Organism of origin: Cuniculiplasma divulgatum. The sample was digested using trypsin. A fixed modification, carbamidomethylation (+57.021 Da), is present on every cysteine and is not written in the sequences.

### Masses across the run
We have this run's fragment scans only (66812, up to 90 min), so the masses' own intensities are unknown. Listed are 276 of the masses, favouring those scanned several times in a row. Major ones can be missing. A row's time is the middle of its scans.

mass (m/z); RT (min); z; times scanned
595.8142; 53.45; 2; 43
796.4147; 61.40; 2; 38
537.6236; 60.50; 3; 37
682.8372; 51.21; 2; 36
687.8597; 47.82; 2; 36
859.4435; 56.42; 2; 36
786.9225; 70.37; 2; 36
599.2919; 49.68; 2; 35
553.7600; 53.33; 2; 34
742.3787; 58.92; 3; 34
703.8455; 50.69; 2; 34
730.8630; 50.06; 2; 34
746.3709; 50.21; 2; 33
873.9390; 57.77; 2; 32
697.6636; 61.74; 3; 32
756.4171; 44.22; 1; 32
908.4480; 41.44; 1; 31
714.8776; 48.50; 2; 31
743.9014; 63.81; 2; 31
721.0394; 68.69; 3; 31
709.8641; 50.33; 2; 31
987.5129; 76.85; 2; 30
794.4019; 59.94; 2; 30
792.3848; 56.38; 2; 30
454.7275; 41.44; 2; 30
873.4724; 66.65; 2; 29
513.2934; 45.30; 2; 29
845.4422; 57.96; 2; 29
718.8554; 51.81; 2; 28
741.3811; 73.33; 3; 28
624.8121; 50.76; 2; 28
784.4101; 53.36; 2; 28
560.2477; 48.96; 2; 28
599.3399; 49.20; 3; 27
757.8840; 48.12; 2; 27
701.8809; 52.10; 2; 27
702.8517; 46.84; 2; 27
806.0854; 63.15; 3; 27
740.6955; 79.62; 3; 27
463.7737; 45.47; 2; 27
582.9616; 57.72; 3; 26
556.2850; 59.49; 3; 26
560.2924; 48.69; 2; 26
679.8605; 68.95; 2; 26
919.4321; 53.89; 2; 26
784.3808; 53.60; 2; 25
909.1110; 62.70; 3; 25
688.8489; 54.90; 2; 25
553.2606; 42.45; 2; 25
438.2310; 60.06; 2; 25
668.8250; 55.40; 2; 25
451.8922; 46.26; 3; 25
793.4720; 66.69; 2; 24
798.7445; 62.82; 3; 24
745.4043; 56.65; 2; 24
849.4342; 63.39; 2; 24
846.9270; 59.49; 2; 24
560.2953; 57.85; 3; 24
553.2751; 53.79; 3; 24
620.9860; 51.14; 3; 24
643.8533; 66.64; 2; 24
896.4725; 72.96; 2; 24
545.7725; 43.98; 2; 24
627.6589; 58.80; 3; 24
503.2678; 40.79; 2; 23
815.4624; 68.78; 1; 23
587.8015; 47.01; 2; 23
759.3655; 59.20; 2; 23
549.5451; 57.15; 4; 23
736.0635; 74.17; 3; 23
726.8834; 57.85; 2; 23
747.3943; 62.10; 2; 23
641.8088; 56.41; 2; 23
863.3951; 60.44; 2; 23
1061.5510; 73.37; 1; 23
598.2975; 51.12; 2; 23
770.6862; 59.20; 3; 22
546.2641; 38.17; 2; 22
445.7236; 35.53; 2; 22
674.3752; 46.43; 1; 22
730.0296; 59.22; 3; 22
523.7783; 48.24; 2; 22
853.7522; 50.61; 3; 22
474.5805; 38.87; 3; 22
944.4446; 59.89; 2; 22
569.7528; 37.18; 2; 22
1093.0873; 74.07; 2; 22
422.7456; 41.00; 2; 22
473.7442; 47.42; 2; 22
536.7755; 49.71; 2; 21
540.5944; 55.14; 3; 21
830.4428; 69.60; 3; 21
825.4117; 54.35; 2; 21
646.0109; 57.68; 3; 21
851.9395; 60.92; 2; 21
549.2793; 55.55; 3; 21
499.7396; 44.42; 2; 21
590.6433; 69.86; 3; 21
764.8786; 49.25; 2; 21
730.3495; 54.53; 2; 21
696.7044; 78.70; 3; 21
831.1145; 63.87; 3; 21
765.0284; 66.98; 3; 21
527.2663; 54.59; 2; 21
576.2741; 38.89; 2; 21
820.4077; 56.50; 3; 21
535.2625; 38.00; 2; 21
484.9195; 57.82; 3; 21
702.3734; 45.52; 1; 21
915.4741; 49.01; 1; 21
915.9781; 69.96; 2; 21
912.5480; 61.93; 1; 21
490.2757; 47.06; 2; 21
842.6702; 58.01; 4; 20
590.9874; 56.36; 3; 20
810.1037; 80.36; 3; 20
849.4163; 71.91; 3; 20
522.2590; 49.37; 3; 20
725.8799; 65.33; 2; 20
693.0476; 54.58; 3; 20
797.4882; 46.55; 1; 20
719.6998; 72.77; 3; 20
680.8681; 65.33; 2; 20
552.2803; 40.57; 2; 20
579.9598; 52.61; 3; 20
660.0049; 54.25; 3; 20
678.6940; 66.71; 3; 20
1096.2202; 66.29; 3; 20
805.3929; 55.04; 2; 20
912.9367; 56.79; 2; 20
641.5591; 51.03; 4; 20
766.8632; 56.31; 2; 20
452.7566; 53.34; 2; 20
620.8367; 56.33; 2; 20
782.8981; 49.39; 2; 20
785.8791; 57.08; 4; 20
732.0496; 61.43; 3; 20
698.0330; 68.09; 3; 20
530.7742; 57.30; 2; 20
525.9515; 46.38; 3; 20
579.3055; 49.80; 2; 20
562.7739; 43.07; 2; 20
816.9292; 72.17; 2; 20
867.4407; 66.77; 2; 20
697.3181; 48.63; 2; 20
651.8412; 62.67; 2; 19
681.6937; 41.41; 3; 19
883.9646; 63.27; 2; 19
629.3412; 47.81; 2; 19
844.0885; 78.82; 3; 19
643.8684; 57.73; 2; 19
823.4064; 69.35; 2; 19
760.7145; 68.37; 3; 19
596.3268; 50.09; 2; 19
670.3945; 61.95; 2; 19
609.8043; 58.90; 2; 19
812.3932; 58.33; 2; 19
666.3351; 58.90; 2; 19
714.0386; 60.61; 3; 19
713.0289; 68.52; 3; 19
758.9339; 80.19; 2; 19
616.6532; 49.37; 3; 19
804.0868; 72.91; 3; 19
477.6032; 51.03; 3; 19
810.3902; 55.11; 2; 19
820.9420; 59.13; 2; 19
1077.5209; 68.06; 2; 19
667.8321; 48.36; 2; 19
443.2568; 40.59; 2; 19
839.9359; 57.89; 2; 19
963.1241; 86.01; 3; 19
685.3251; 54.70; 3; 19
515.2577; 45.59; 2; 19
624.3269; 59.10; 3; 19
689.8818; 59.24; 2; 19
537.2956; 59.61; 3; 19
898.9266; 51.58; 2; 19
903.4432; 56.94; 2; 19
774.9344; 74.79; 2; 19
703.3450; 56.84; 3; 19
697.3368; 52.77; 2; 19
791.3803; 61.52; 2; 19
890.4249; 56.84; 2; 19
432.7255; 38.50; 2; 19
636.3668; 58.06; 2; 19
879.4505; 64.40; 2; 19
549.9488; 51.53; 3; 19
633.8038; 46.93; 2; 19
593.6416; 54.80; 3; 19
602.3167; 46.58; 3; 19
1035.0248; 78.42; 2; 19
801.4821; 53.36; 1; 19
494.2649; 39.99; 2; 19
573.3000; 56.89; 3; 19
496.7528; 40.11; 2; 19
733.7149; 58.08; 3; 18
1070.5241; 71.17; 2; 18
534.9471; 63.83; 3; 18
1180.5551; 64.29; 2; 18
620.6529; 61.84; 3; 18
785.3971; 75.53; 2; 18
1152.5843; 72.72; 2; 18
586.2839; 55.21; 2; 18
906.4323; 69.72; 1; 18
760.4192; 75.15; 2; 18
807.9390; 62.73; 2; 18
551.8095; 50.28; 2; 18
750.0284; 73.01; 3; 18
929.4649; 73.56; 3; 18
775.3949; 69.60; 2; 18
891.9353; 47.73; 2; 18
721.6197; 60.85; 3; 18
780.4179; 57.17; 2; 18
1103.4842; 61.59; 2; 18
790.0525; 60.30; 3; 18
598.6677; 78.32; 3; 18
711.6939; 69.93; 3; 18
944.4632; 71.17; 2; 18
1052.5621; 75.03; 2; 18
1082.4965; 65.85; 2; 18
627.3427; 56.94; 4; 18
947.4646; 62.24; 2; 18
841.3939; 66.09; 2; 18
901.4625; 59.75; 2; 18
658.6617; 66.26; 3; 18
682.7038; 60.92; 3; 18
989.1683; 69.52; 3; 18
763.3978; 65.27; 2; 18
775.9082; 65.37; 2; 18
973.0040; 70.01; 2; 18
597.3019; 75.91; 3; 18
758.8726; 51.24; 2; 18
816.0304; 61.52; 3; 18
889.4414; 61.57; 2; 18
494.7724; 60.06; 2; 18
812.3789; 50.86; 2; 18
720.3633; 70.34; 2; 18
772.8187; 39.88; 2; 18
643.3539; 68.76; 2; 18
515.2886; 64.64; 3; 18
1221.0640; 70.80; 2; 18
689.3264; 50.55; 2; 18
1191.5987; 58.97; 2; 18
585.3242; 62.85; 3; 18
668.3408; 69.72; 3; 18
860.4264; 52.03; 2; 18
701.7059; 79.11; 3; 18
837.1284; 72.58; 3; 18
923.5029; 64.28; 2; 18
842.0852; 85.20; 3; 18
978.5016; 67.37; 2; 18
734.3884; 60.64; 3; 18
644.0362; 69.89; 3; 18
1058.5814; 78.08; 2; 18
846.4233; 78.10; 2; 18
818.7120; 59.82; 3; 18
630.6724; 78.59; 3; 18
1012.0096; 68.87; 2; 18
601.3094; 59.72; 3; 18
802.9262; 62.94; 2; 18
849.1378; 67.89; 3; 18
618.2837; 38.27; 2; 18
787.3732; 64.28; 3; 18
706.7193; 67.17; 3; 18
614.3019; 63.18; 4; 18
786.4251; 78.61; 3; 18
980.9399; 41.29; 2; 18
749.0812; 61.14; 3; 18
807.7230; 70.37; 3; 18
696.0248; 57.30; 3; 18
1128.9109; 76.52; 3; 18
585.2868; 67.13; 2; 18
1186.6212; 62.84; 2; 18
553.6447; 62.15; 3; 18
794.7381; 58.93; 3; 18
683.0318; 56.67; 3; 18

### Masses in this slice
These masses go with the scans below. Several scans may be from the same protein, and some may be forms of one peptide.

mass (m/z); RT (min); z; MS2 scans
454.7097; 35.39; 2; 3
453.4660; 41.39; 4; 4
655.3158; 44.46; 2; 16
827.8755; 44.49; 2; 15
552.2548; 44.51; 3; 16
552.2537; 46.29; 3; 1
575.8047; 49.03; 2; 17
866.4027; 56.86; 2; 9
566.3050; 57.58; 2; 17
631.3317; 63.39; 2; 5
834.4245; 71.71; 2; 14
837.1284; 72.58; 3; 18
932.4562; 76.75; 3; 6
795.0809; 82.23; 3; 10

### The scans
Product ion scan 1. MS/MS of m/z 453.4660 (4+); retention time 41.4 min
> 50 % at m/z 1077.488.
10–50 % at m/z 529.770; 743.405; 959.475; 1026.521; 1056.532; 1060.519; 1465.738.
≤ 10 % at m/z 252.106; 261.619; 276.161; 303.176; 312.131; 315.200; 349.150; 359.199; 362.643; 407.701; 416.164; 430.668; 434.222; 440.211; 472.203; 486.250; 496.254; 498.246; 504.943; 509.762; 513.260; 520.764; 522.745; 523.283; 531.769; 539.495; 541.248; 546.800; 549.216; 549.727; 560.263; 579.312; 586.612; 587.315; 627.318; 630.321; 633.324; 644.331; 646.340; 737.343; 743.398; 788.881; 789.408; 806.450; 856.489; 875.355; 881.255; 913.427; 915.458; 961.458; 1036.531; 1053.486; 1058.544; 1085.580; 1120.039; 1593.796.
Explained peaks: 913.427 is y7 | 1026.521 is y8 | 1465.738 is y12 | 1593.796 is y13 | 486.250 is y4-NH3 | 788.881 is y13-NH3(2+)
Call: GCQPENVILCHGDRR, high, 90%
Protein: mRNA 3'-end processing factor (CSP5_0443, A0A1N5T3N1)

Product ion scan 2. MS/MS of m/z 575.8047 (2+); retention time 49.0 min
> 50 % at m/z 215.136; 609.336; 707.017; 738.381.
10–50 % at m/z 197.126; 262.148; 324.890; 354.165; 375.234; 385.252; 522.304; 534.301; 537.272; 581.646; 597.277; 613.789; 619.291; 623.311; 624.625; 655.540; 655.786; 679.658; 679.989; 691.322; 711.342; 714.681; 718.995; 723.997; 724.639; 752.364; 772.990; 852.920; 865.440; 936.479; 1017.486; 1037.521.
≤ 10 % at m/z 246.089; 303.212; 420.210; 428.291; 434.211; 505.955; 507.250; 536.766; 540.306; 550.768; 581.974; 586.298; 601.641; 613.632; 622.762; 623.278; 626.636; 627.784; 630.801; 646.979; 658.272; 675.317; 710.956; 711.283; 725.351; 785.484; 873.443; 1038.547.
Explained peaks: 623.311 is y5 | 752.364 is y6 | 865.440 is y7 | 936.479 is y8 | 1037.521 is y9 | 215.136 is b2 | 197.126 is b2-H2O
Call: ITAIEGYVER, very high, 99%
Protein: mRNA 3'-end processing factor (CSP5_0443, A0A1N5T3N1)

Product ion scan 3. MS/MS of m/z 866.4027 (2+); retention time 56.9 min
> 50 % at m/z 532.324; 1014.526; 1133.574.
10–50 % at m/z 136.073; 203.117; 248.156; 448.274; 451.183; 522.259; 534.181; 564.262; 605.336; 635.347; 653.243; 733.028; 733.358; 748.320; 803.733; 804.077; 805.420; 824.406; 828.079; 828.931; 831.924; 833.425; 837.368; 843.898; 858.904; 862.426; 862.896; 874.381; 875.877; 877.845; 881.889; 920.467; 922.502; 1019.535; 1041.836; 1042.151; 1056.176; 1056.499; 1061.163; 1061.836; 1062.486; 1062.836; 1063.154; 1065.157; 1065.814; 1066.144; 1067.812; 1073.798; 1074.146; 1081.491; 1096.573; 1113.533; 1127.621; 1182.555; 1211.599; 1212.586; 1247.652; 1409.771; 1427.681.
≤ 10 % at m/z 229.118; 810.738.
Explained peaks: 733.358 is y7 | 1081.491 is y10 | 1182.555 is y11 | 136.073 is Imm-Y
Call: SAIFMTGYQVEGTN(+0.98)GR, very low, 30%
Protein: mRNA 3'-end processing factor (CSP5_0443, A0A1N5T3N1), if the peptide is right

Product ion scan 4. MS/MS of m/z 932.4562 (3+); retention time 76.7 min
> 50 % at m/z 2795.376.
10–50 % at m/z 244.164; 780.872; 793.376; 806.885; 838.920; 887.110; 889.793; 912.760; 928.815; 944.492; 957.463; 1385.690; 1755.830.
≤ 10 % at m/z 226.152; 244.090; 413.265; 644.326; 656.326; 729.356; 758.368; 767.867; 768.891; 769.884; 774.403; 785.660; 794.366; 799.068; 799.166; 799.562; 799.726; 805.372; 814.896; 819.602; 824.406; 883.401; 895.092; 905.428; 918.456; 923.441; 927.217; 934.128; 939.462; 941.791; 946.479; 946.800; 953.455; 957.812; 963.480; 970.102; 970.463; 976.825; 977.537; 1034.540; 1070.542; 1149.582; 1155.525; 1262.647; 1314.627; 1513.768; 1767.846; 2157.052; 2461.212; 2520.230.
Explained peaks: 977.537 is y9 | 1149.582 is y11 | 244.090 is b2 | 957.463 is b9 | 1070.542 is b10 | 2157.052 is b22 | 2520.230 is b25 | 2795.376 is precursor
Call: ENIDSADVIISTSGMLDGGPALSYIEK, high, 90%
Protein: mRNA 3'-end processing factor (CSP5_0443, A0A1N5T3N1)

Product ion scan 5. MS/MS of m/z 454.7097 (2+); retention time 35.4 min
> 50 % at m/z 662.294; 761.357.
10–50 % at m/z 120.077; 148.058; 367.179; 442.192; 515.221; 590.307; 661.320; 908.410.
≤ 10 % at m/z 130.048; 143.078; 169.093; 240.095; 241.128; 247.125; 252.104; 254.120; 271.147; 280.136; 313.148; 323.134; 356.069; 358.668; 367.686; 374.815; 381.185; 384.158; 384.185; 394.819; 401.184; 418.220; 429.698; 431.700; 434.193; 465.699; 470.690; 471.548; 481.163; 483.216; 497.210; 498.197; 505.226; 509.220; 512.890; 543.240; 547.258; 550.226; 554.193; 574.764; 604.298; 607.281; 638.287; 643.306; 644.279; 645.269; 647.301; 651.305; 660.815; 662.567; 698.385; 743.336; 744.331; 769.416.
Explained peaks: 148.058 is y1 | 247.125 is y2 | 647.301 is y5 | 418.220 is b3 | 547.258 is b4 | 662.294 is b5 | 761.357 is b6 | 381.185 is b6(2+) | 130.048 is y1-H2O | 644.279 is b5-H2O | 645.269 is b5-NH3 | 323.134 is b5-NH3(2+) | 743.336 is b6-H2O | 744.331 is b6-NH3 | 908.410 is precursor | 515.221 is internal NRED
Call: FNREDVE, high, 95%
Protein: mRNA 3'-end processing factor (CSP5_0443, A0A1N5T3N1)

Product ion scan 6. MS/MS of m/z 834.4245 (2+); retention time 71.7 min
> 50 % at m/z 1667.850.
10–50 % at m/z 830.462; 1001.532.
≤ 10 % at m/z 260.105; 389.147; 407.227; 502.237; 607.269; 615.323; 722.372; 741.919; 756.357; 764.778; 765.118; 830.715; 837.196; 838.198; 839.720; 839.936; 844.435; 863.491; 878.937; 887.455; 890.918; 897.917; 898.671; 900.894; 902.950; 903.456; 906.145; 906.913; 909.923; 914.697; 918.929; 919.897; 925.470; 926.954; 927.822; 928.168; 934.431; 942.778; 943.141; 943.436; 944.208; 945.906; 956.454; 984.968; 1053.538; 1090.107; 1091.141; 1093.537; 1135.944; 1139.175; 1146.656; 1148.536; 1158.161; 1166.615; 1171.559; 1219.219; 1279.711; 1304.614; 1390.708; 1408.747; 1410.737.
Explained peaks: 407.227 is y3 | 722.372 is y6 | 1053.538 is y9 | 1166.615 is y10 | 1279.711 is y11 | 1408.747 is y12 | 260.105 is b2 | 389.147 is b3 | 502.237 is b4 | 615.323 is b5 | 1148.536 is b10 | 1390.708 is y12-H2O | 1667.850 is precursor
Call: MQELIMSLSDLPYK, high, 90%
Protein: mRNA 3'-end processing factor (CSP5_0443, A0A1N5T3N1)

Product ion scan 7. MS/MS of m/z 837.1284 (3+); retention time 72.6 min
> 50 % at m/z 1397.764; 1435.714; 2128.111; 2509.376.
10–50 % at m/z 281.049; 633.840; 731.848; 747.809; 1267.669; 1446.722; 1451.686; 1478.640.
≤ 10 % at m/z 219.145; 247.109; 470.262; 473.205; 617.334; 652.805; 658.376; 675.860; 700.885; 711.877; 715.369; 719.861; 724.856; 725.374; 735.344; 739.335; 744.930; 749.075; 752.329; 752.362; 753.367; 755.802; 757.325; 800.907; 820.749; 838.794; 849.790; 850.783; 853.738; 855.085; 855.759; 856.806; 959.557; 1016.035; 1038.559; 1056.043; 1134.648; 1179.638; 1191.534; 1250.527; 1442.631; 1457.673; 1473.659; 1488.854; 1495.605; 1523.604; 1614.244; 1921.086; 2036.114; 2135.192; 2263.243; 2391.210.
Explained peaks: 470.262 is y4 | 1134.648 is y10 | 1488.854 is y13 | 744.930 is y13(2+) | 1921.086 is y17 | 2036.114 is y18 | 2135.192 is y19 | 2263.243 is y20 | 752.362 is b6 | 735.344 is b6-NH3 | 2509.376 is precursor
Call: VFQVDYGVIPEKPPLFPLPPEK, high, 90%
Protein: mRNA 3'-end processing factor (CSP5_0443, A0A1N5T3N1)

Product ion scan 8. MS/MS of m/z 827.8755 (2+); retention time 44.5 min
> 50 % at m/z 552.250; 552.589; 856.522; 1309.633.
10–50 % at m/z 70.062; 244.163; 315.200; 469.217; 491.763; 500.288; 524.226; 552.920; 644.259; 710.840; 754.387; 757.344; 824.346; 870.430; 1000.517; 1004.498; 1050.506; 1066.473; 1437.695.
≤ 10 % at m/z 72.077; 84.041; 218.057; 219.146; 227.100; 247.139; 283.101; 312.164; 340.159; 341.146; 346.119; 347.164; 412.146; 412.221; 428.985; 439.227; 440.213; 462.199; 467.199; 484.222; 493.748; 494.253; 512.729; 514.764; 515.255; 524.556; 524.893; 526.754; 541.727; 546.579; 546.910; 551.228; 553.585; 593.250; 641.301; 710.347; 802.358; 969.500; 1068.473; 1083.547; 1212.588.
Relative to scan 1, the neutral mass is about 156.10 Da lighter. Shifted by that mass: that scan's y7 to 757.344 (y6 here), y8 to 870.430 (y7 here), y12 to 1309.633 (y11 here), y13 to 1437.695 (y12 here).
Explained peaks: 347.164 is y3 | 484.222 is y4 | 644.259 is y5 | 757.344 is y6 | 870.430 is y7 | 969.500 is y8 | 1083.547 is y9 | 1212.588 is y10 | 1309.633 is y11 | 1437.695 is y12 | 218.057 is b2 | 346.119 is b3 | 467.199 is y4-NH3 | 710.347 is y12-H2O(2+) | 710.840 is y12-NH3(2+) | 341.146 is internal PEN | 440.213 is internal PENV
Call: GCQPENVILCHGDR, very high, 99%
Protein: mRNA 3'-end processing factor (CSP5_0443, A0A1N5T3N1)

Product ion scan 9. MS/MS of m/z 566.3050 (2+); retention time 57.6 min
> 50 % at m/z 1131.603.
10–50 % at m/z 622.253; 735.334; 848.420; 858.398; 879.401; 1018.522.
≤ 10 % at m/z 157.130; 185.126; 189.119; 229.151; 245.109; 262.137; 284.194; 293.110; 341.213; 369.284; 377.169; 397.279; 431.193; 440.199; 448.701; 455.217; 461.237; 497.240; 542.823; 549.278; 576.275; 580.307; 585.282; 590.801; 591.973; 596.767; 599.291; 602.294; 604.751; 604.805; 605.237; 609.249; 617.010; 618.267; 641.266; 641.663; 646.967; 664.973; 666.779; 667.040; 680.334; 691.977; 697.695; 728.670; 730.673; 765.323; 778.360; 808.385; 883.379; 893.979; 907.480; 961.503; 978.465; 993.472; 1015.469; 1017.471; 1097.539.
Explained peaks: 262.137 is y2 | 377.169 is y3 | 622.253 is y5 | 735.334 is y6 | 848.420 is y7 | 961.503 is y8 | 1018.522 is y9 | 284.194 is b3 | 397.279 is b4 | 245.109 is y2-NH3 | 369.284 is a4 | 1131.603 is precursor
Call: LGIIINMDDK, very high, 99%
Protein: mRNA 3'-end processing factor (CSP5_0443, A0A1N5T3N1)

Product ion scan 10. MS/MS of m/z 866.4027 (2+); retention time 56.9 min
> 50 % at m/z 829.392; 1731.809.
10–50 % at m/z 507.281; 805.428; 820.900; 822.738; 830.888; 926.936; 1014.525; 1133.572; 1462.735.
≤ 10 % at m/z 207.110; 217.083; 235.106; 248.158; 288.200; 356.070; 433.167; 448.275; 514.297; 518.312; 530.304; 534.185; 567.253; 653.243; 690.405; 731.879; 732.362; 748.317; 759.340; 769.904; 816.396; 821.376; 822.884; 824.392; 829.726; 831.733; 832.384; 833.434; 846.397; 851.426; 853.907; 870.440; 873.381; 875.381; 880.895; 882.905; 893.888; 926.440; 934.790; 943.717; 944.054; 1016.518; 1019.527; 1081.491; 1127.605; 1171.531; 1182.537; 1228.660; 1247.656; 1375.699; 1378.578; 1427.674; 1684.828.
Explained peaks: 732.362 is y7 | 1081.491 is y10 | 1182.537 is y11 | 822.884 is y15(2+) | 1731.809 is precursor
Call: SAIFMTGYQ(+0.98)VEGTNGR, low, 40%
Protein: mRNA 3'-end processing factor (CSP5_0443, A0A1N5T3N1), if the peptide is right

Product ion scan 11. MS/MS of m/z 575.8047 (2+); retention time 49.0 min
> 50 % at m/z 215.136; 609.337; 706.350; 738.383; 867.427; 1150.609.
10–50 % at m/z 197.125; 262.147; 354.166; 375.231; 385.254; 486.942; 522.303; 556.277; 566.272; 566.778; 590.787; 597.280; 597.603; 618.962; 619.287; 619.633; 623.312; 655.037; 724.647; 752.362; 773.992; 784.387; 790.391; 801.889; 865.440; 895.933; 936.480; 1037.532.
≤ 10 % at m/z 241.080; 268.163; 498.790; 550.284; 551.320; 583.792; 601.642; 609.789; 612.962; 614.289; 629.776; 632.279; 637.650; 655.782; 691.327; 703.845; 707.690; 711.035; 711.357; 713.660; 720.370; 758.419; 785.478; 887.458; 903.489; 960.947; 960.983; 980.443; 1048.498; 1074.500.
Same precursor as scan 2 and at about the same time. Recurring here: that scan's b2, y5, y6, y7, y8 and y9.
Explained peaks: 623.312 is y5 | 752.362 is y6 | 865.440 is y7 | 936.480 is y8 | 1037.532 is y9 | 215.136 is b2 | 197.125 is b2-H2O | 268.163 is b3-H2O | 1150.609 is precursor
Call: ITAIEGYVER, very high, 99%
Protein: mRNA 3'-end processing factor (CSP5_0443, A0A1N5T3N1)

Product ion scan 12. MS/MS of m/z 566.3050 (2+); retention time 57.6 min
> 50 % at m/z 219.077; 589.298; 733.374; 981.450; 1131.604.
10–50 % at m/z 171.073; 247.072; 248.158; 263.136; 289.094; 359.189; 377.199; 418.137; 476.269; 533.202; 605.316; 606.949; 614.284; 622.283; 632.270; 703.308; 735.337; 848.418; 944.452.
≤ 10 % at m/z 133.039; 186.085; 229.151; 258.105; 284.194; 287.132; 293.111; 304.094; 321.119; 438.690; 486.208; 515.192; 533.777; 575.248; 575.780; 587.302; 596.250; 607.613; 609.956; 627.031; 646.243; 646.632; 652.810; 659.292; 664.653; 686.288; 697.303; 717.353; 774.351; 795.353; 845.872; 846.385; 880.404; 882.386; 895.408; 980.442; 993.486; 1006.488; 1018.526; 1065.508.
The same precursor as scan 9 and at about the same time. Shared peaks include that scan's b3, y6, y7 and y9.
Explained peaks: 735.337 is y6 | 848.418 is y7 | 1018.526 is y9 | 284.194 is b3 | 1131.604 is precursor
Call: LGIIINMDDK, high, 90%
Protein: mRNA 3'-end processing factor (CSP5_0443, A0A1N5T3N1)

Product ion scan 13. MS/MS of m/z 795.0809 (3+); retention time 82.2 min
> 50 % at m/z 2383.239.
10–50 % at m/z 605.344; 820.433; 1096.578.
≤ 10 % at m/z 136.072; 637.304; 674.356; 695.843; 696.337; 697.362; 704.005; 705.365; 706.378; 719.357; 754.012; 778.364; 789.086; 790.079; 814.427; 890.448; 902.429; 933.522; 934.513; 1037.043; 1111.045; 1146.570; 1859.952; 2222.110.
Explained peaks: 605.344 is y5 | 706.378 is y6 | 820.433 is y7 | 933.522 is y8 | 1096.578 is y9 | 789.086 is precursor-H2O(3+) | 2383.239 is precursor
Call: IATDGMGNLITSIYLNTPGYLR, low, 60%
Protein: mRNA 3'-end processing factor (CSP5_0443, A0A1N5T3N1), if the peptide is right

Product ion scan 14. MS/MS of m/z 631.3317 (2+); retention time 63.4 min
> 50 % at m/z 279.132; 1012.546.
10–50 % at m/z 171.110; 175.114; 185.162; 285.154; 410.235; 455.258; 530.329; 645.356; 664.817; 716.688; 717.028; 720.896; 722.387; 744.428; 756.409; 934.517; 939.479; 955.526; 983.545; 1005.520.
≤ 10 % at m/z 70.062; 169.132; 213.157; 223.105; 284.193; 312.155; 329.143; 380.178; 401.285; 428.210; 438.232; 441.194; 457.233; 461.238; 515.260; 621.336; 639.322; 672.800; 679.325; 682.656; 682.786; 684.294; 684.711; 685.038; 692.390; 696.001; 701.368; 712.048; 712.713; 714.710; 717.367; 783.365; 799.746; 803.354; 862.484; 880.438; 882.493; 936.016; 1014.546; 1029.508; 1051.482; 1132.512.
Explained peaks: nothing assigned
Call: no reliable match

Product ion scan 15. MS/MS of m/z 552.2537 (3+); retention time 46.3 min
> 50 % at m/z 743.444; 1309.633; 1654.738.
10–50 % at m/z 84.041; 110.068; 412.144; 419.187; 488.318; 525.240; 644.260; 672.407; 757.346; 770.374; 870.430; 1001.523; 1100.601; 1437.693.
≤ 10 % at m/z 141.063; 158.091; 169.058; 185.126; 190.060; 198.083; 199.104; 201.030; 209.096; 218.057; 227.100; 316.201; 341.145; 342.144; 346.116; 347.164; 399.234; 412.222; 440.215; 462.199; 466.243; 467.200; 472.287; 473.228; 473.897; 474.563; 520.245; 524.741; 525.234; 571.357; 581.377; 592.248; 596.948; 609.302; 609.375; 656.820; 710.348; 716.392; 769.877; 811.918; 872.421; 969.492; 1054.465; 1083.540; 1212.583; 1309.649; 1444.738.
Same neutral mass as scan 8, at another charge, but 2 min later. Shared peaks include that scan's y5, y6, y7, y8, y9, y10, y11 and y12.
Explained peaks: 347.164 is y3 | 644.260 is y5 | 757.346 is y6 | 870.430 is y7 | 969.492 is y8 | 1083.540 is y9 | 1212.583 is y10 | 1309.633 is y11 | 1437.693 is y12 | 218.057 is b2 | 346.116 is b3 | 158.091 is y1-NH3 | 467.200 is y4-NH3 | 710.348 is y12-H2O(2+) | 1654.738 is precursor | 341.145 is internal PEN | 440.215 is internal PENV
Call: GCQPENVILCHGDR, very high, 99%
Protein: mRNA 3'-end processing factor (CSP5_0443, A0A1N5T3N1)

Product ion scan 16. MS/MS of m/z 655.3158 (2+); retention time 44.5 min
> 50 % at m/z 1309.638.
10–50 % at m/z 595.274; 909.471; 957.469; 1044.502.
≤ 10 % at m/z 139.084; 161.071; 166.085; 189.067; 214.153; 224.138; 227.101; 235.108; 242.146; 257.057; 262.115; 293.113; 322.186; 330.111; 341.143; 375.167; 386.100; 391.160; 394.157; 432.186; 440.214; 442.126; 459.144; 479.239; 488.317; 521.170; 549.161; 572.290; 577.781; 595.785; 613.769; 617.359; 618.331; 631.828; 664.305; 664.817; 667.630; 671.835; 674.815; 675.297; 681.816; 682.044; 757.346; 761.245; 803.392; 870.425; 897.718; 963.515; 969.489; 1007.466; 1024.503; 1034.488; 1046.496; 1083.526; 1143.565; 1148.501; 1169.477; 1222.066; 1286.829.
Explained peaks: 757.346 is y6 | 870.425 is y7 | 969.489 is y8 | 1083.526 is y9 | 227.101 is b2 | 341.143 is b3 | 440.214 is b4
Call: PENVILCHGDR, low, 45%
Protein: mRNA 3'-end processing factor (CSP5_0443, A0A1N5T3N1), if the peptide is right

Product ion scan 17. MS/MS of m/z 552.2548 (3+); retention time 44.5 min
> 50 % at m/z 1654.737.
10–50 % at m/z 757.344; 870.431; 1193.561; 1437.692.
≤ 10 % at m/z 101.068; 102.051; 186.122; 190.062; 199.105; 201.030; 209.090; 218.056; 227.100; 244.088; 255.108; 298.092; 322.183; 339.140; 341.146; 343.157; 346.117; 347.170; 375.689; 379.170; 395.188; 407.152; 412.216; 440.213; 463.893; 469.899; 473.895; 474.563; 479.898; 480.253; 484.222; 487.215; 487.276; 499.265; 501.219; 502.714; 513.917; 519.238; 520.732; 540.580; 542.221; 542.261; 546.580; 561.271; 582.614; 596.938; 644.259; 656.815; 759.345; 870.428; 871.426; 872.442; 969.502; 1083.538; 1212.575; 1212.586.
The same precursor as scan 15, but 2 min earlier. Shared peaks include that scan's y3, y5, y6, y7, y8, y9, y10 and y12.
Explained peaks: 347.170 is y3 | 484.222 is y4 | 644.259 is y5 | 757.344 is y6 | 379.170 is y6(2+) | 870.428 is y7 | 969.502 is y8 | 1083.538 is y9 | 542.261 is y9(2+) | 1212.575 is y10 | 1437.692 is y12 | 218.056 is b2 | 346.117 is b3 | 190.062 is a2 | 546.580 is precursor-NH3(3+) | 1654.737 is precursor | 341.146 is internal PEN | 440.213 is internal PENV
Call: GCQPENVILCHGDR, very high, 99%
Protein: mRNA 3'-end processing factor (CSP5_0443, A0A1N5T3N1)

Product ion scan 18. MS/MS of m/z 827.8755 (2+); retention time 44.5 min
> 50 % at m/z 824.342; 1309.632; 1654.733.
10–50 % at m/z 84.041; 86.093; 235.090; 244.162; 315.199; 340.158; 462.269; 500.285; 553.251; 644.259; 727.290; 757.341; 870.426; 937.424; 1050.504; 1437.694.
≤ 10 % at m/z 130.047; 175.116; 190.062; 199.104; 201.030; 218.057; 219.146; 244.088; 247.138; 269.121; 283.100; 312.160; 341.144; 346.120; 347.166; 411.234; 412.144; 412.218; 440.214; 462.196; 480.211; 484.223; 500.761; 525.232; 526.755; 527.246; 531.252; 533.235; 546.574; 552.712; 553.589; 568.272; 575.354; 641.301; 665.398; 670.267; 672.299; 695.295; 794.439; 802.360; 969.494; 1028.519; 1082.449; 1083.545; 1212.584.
Same precursor as scan 8 and at about the same time. The peaks in common include scan 8's y5, y6, y7, y8, y9, y10, y11 and y12.
Explained peaks: 175.116 is y1 | 347.166 is y3 | 484.223 is y4 | 644.259 is y5 | 757.341 is y6 | 870.426 is y7 | 969.494 is y8 | 1083.545 is y9 | 1212.584 is y10 | 1309.632 is y11 | 1437.694 is y12 | 218.057 is b2 | 346.120 is b3 | 190.062 is a2 | 1654.733 is precursor | 341.144 is internal PEN | 440.214 is internal PENV
Call: GCQPENVILCHGDR, very high, 99%
Protein: mRNA 3'-end processing factor (CSP5_0443, A0A1N5T3N1)

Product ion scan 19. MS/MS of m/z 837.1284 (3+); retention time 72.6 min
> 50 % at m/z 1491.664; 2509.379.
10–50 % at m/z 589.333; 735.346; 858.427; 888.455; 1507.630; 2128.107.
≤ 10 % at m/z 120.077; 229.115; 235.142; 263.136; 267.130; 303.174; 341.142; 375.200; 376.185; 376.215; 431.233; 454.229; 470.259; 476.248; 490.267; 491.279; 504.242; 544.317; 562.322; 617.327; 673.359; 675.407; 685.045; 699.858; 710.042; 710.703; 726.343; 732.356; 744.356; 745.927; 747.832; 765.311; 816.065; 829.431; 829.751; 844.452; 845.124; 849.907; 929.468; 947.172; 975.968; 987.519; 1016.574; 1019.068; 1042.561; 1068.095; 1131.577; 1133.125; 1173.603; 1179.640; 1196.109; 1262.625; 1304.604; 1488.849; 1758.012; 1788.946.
Explained peaks: 470.259 is y4 | 1488.849 is y13 | 1758.012 is y16 | 1068.095 is y19(2+) | 375.200 is b3 | 735.346 is b6-NH3 | 1173.603 is b21-NH3(2+) | 2509.379 is precursor
Call: VFQVDYGVIPEKPPLFPLPPEK, low, 60%
Protein: mRNA 3'-end processing factor (CSP5_0443, A0A1N5T3N1), if the peptide is right

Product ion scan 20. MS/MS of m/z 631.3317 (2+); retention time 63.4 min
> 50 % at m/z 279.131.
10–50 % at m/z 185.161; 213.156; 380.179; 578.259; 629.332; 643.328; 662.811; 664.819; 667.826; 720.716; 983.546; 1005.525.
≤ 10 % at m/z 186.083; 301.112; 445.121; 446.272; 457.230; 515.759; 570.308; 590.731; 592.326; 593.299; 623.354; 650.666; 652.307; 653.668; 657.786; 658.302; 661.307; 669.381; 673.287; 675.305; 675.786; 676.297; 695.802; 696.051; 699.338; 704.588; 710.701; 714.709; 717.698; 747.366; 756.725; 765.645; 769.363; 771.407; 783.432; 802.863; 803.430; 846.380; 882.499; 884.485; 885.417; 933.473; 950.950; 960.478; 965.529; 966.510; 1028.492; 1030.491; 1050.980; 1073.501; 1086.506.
Explained peaks: 279.131 is y2 | 380.179 is y3 | 593.299 is y5 | 213.156 is b2 | 570.308 is b5 | 669.381 is b6 | 783.432 is b7 | 882.499 is b8 | 983.546 is b9 | 965.529 is b9-H2O | 966.510 is b9-NH3 | 185.161 is a2 | 457.230 is internal VLDE
Call: IVLDEVNVTPY, high, 90%
Protein: mRNA 3'-end processing factor (CSP5_0443, A0A1N5T3N1)

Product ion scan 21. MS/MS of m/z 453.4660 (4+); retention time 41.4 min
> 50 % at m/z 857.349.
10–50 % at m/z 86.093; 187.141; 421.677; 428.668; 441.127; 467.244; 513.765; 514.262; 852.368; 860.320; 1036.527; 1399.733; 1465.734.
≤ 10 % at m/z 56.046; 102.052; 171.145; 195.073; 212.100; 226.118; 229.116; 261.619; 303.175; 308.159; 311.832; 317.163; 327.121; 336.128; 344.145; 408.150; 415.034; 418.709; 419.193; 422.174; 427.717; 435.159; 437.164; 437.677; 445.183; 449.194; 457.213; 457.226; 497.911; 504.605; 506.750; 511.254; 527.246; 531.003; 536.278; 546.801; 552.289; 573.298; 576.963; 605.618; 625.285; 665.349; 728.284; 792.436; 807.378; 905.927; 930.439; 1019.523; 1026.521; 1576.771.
Explained peaks: 457.226 is y7(2+) | 1026.521 is y8 | 513.765 is y8(2+) | 1465.734 is y12 | 1576.771 is y13-NH3 | 905.927 is precursor(2+) | 514.262 is y8(2+) iso1
Call: GCQPENVILCHGDRR, low, 60%
Protein: mRNA 3'-end processing factor (CSP5_0443, A0A1N5T3N1), if the peptide is right

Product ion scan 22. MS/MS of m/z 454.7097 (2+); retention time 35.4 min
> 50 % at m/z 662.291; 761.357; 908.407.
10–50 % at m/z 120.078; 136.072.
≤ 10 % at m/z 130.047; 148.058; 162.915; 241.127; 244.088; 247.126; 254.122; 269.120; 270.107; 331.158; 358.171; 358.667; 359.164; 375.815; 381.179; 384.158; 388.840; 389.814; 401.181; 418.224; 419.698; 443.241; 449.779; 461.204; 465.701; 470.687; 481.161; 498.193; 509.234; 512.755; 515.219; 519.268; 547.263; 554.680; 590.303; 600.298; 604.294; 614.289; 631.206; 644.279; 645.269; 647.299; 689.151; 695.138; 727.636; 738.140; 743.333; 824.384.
Same precursor as scan 5 and at about the same time. Recurring here: scan 5's b3, b4, b5, b6, b6(2+), y1, y2 and y5.
Explained peaks: 148.058 is y1 | 247.126 is y2 | 647.299 is y5 | 418.224 is b3 | 547.263 is b4 | 662.291 is b5 | 761.357 is b6 | 381.179 is b6(2+) | 644.279 is b5-H2O | 645.269 is b5-NH3 | 743.333 is b6-H2O | 519.268 is a4 | 908.407 is precursor | 515.219 is internal NRED | 120.078 is Imm-F
Call: FNREDVE, high, 95%
Protein: mRNA 3'-end processing factor (CSP5_0443, A0A1N5T3N1)

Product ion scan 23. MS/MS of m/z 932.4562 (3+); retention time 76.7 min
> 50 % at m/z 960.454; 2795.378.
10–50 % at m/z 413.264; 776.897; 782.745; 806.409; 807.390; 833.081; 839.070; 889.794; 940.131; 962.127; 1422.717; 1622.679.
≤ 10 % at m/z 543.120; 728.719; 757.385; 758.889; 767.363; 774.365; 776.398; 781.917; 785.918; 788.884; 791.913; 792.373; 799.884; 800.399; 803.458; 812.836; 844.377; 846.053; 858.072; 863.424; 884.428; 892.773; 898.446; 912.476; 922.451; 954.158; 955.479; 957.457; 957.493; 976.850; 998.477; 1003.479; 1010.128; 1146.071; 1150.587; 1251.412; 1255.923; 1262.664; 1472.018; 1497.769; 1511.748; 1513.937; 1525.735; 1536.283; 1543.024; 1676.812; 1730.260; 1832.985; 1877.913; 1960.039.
Explained peaks: 1262.664 is y12 | 863.424 is y17(2+) | 844.377 is b8 | 957.457 is b9 | 2795.378 is precursor
Call: ENIDSADVIISTSGMLDGGPALSYIEK, low, 60%
Protein: mRNA 3'-end processing factor (CSP5_0443, A0A1N5T3N1), if the peptide is right

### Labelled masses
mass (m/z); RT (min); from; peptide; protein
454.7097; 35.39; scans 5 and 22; FNREDVE; mRNA 3'-end processing factor (A0A1N5T3N1)
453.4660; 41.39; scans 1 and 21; GCQPENVILCHGDRR; mRNA 3'-end processing factor (A0A1N5T3N1)
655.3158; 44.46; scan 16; PENVILCHGDR (only a guess); mRNA 3'-end processing factor (A0A1N5T3N1), if the peptide is right
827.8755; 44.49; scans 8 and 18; GCQPENVILCHGDR; mRNA 3'-end processing factor (A0A1N5T3N1)
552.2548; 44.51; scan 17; GCQPENVILCHGDR; mRNA 3'-end processing factor (A0A1N5T3N1)
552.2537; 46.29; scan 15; GCQPENVILCHGDR; mRNA 3'-end processing factor (A0A1N5T3N1)
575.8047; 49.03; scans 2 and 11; ITAIEGYVER; mRNA 3'-end processing factor (A0A1N5T3N1)
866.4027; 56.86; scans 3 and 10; SAIFMTGYQ(+0.98)VEGTNGR (only a guess); mRNA 3'-end processing factor (A0A1N5T3N1), if the peptide is right
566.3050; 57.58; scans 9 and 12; LGIIINMDDK; mRNA 3'-end processing factor (A0A1N5T3N1)
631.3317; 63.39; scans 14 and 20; IVLDEVNVTPY; mRNA 3'-end processing factor (A0A1N5T3N1)
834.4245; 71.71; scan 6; MQELIMSLSDLPYK; mRNA 3'-end processing factor (A0A1N5T3N1)
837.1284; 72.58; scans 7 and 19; VFQVDYGVIPEKPPLFPLPPEK; mRNA 3'-end processing factor (A0A1N5T3N1)
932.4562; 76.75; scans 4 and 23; ENIDSADVIISTSGMLDGGPALSYIEK; mRNA 3'-end processing factor (A0A1N5T3N1)
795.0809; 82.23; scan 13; IATDGMGNLITSIYLNTPGYLR (uncertain); mRNA 3'-end processing factor (A0A1N5T3N1), if the peptide is right

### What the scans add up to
- Scans 1, 2, 4, 5, 6, 7, 8, 9, 11, 12, 15, 17, 18, 20 and 22: 9 peptides of mRNA 3'-end processing factor (CSP5_0443, A0A1N5T3N1). These scans cover residues 13-44, 92-108, 123-133, 222-235, 279-305 and 368-382 of its 406 residues. Scans 3, 10, 13, 16, 19, 21 and 23 may belong here too.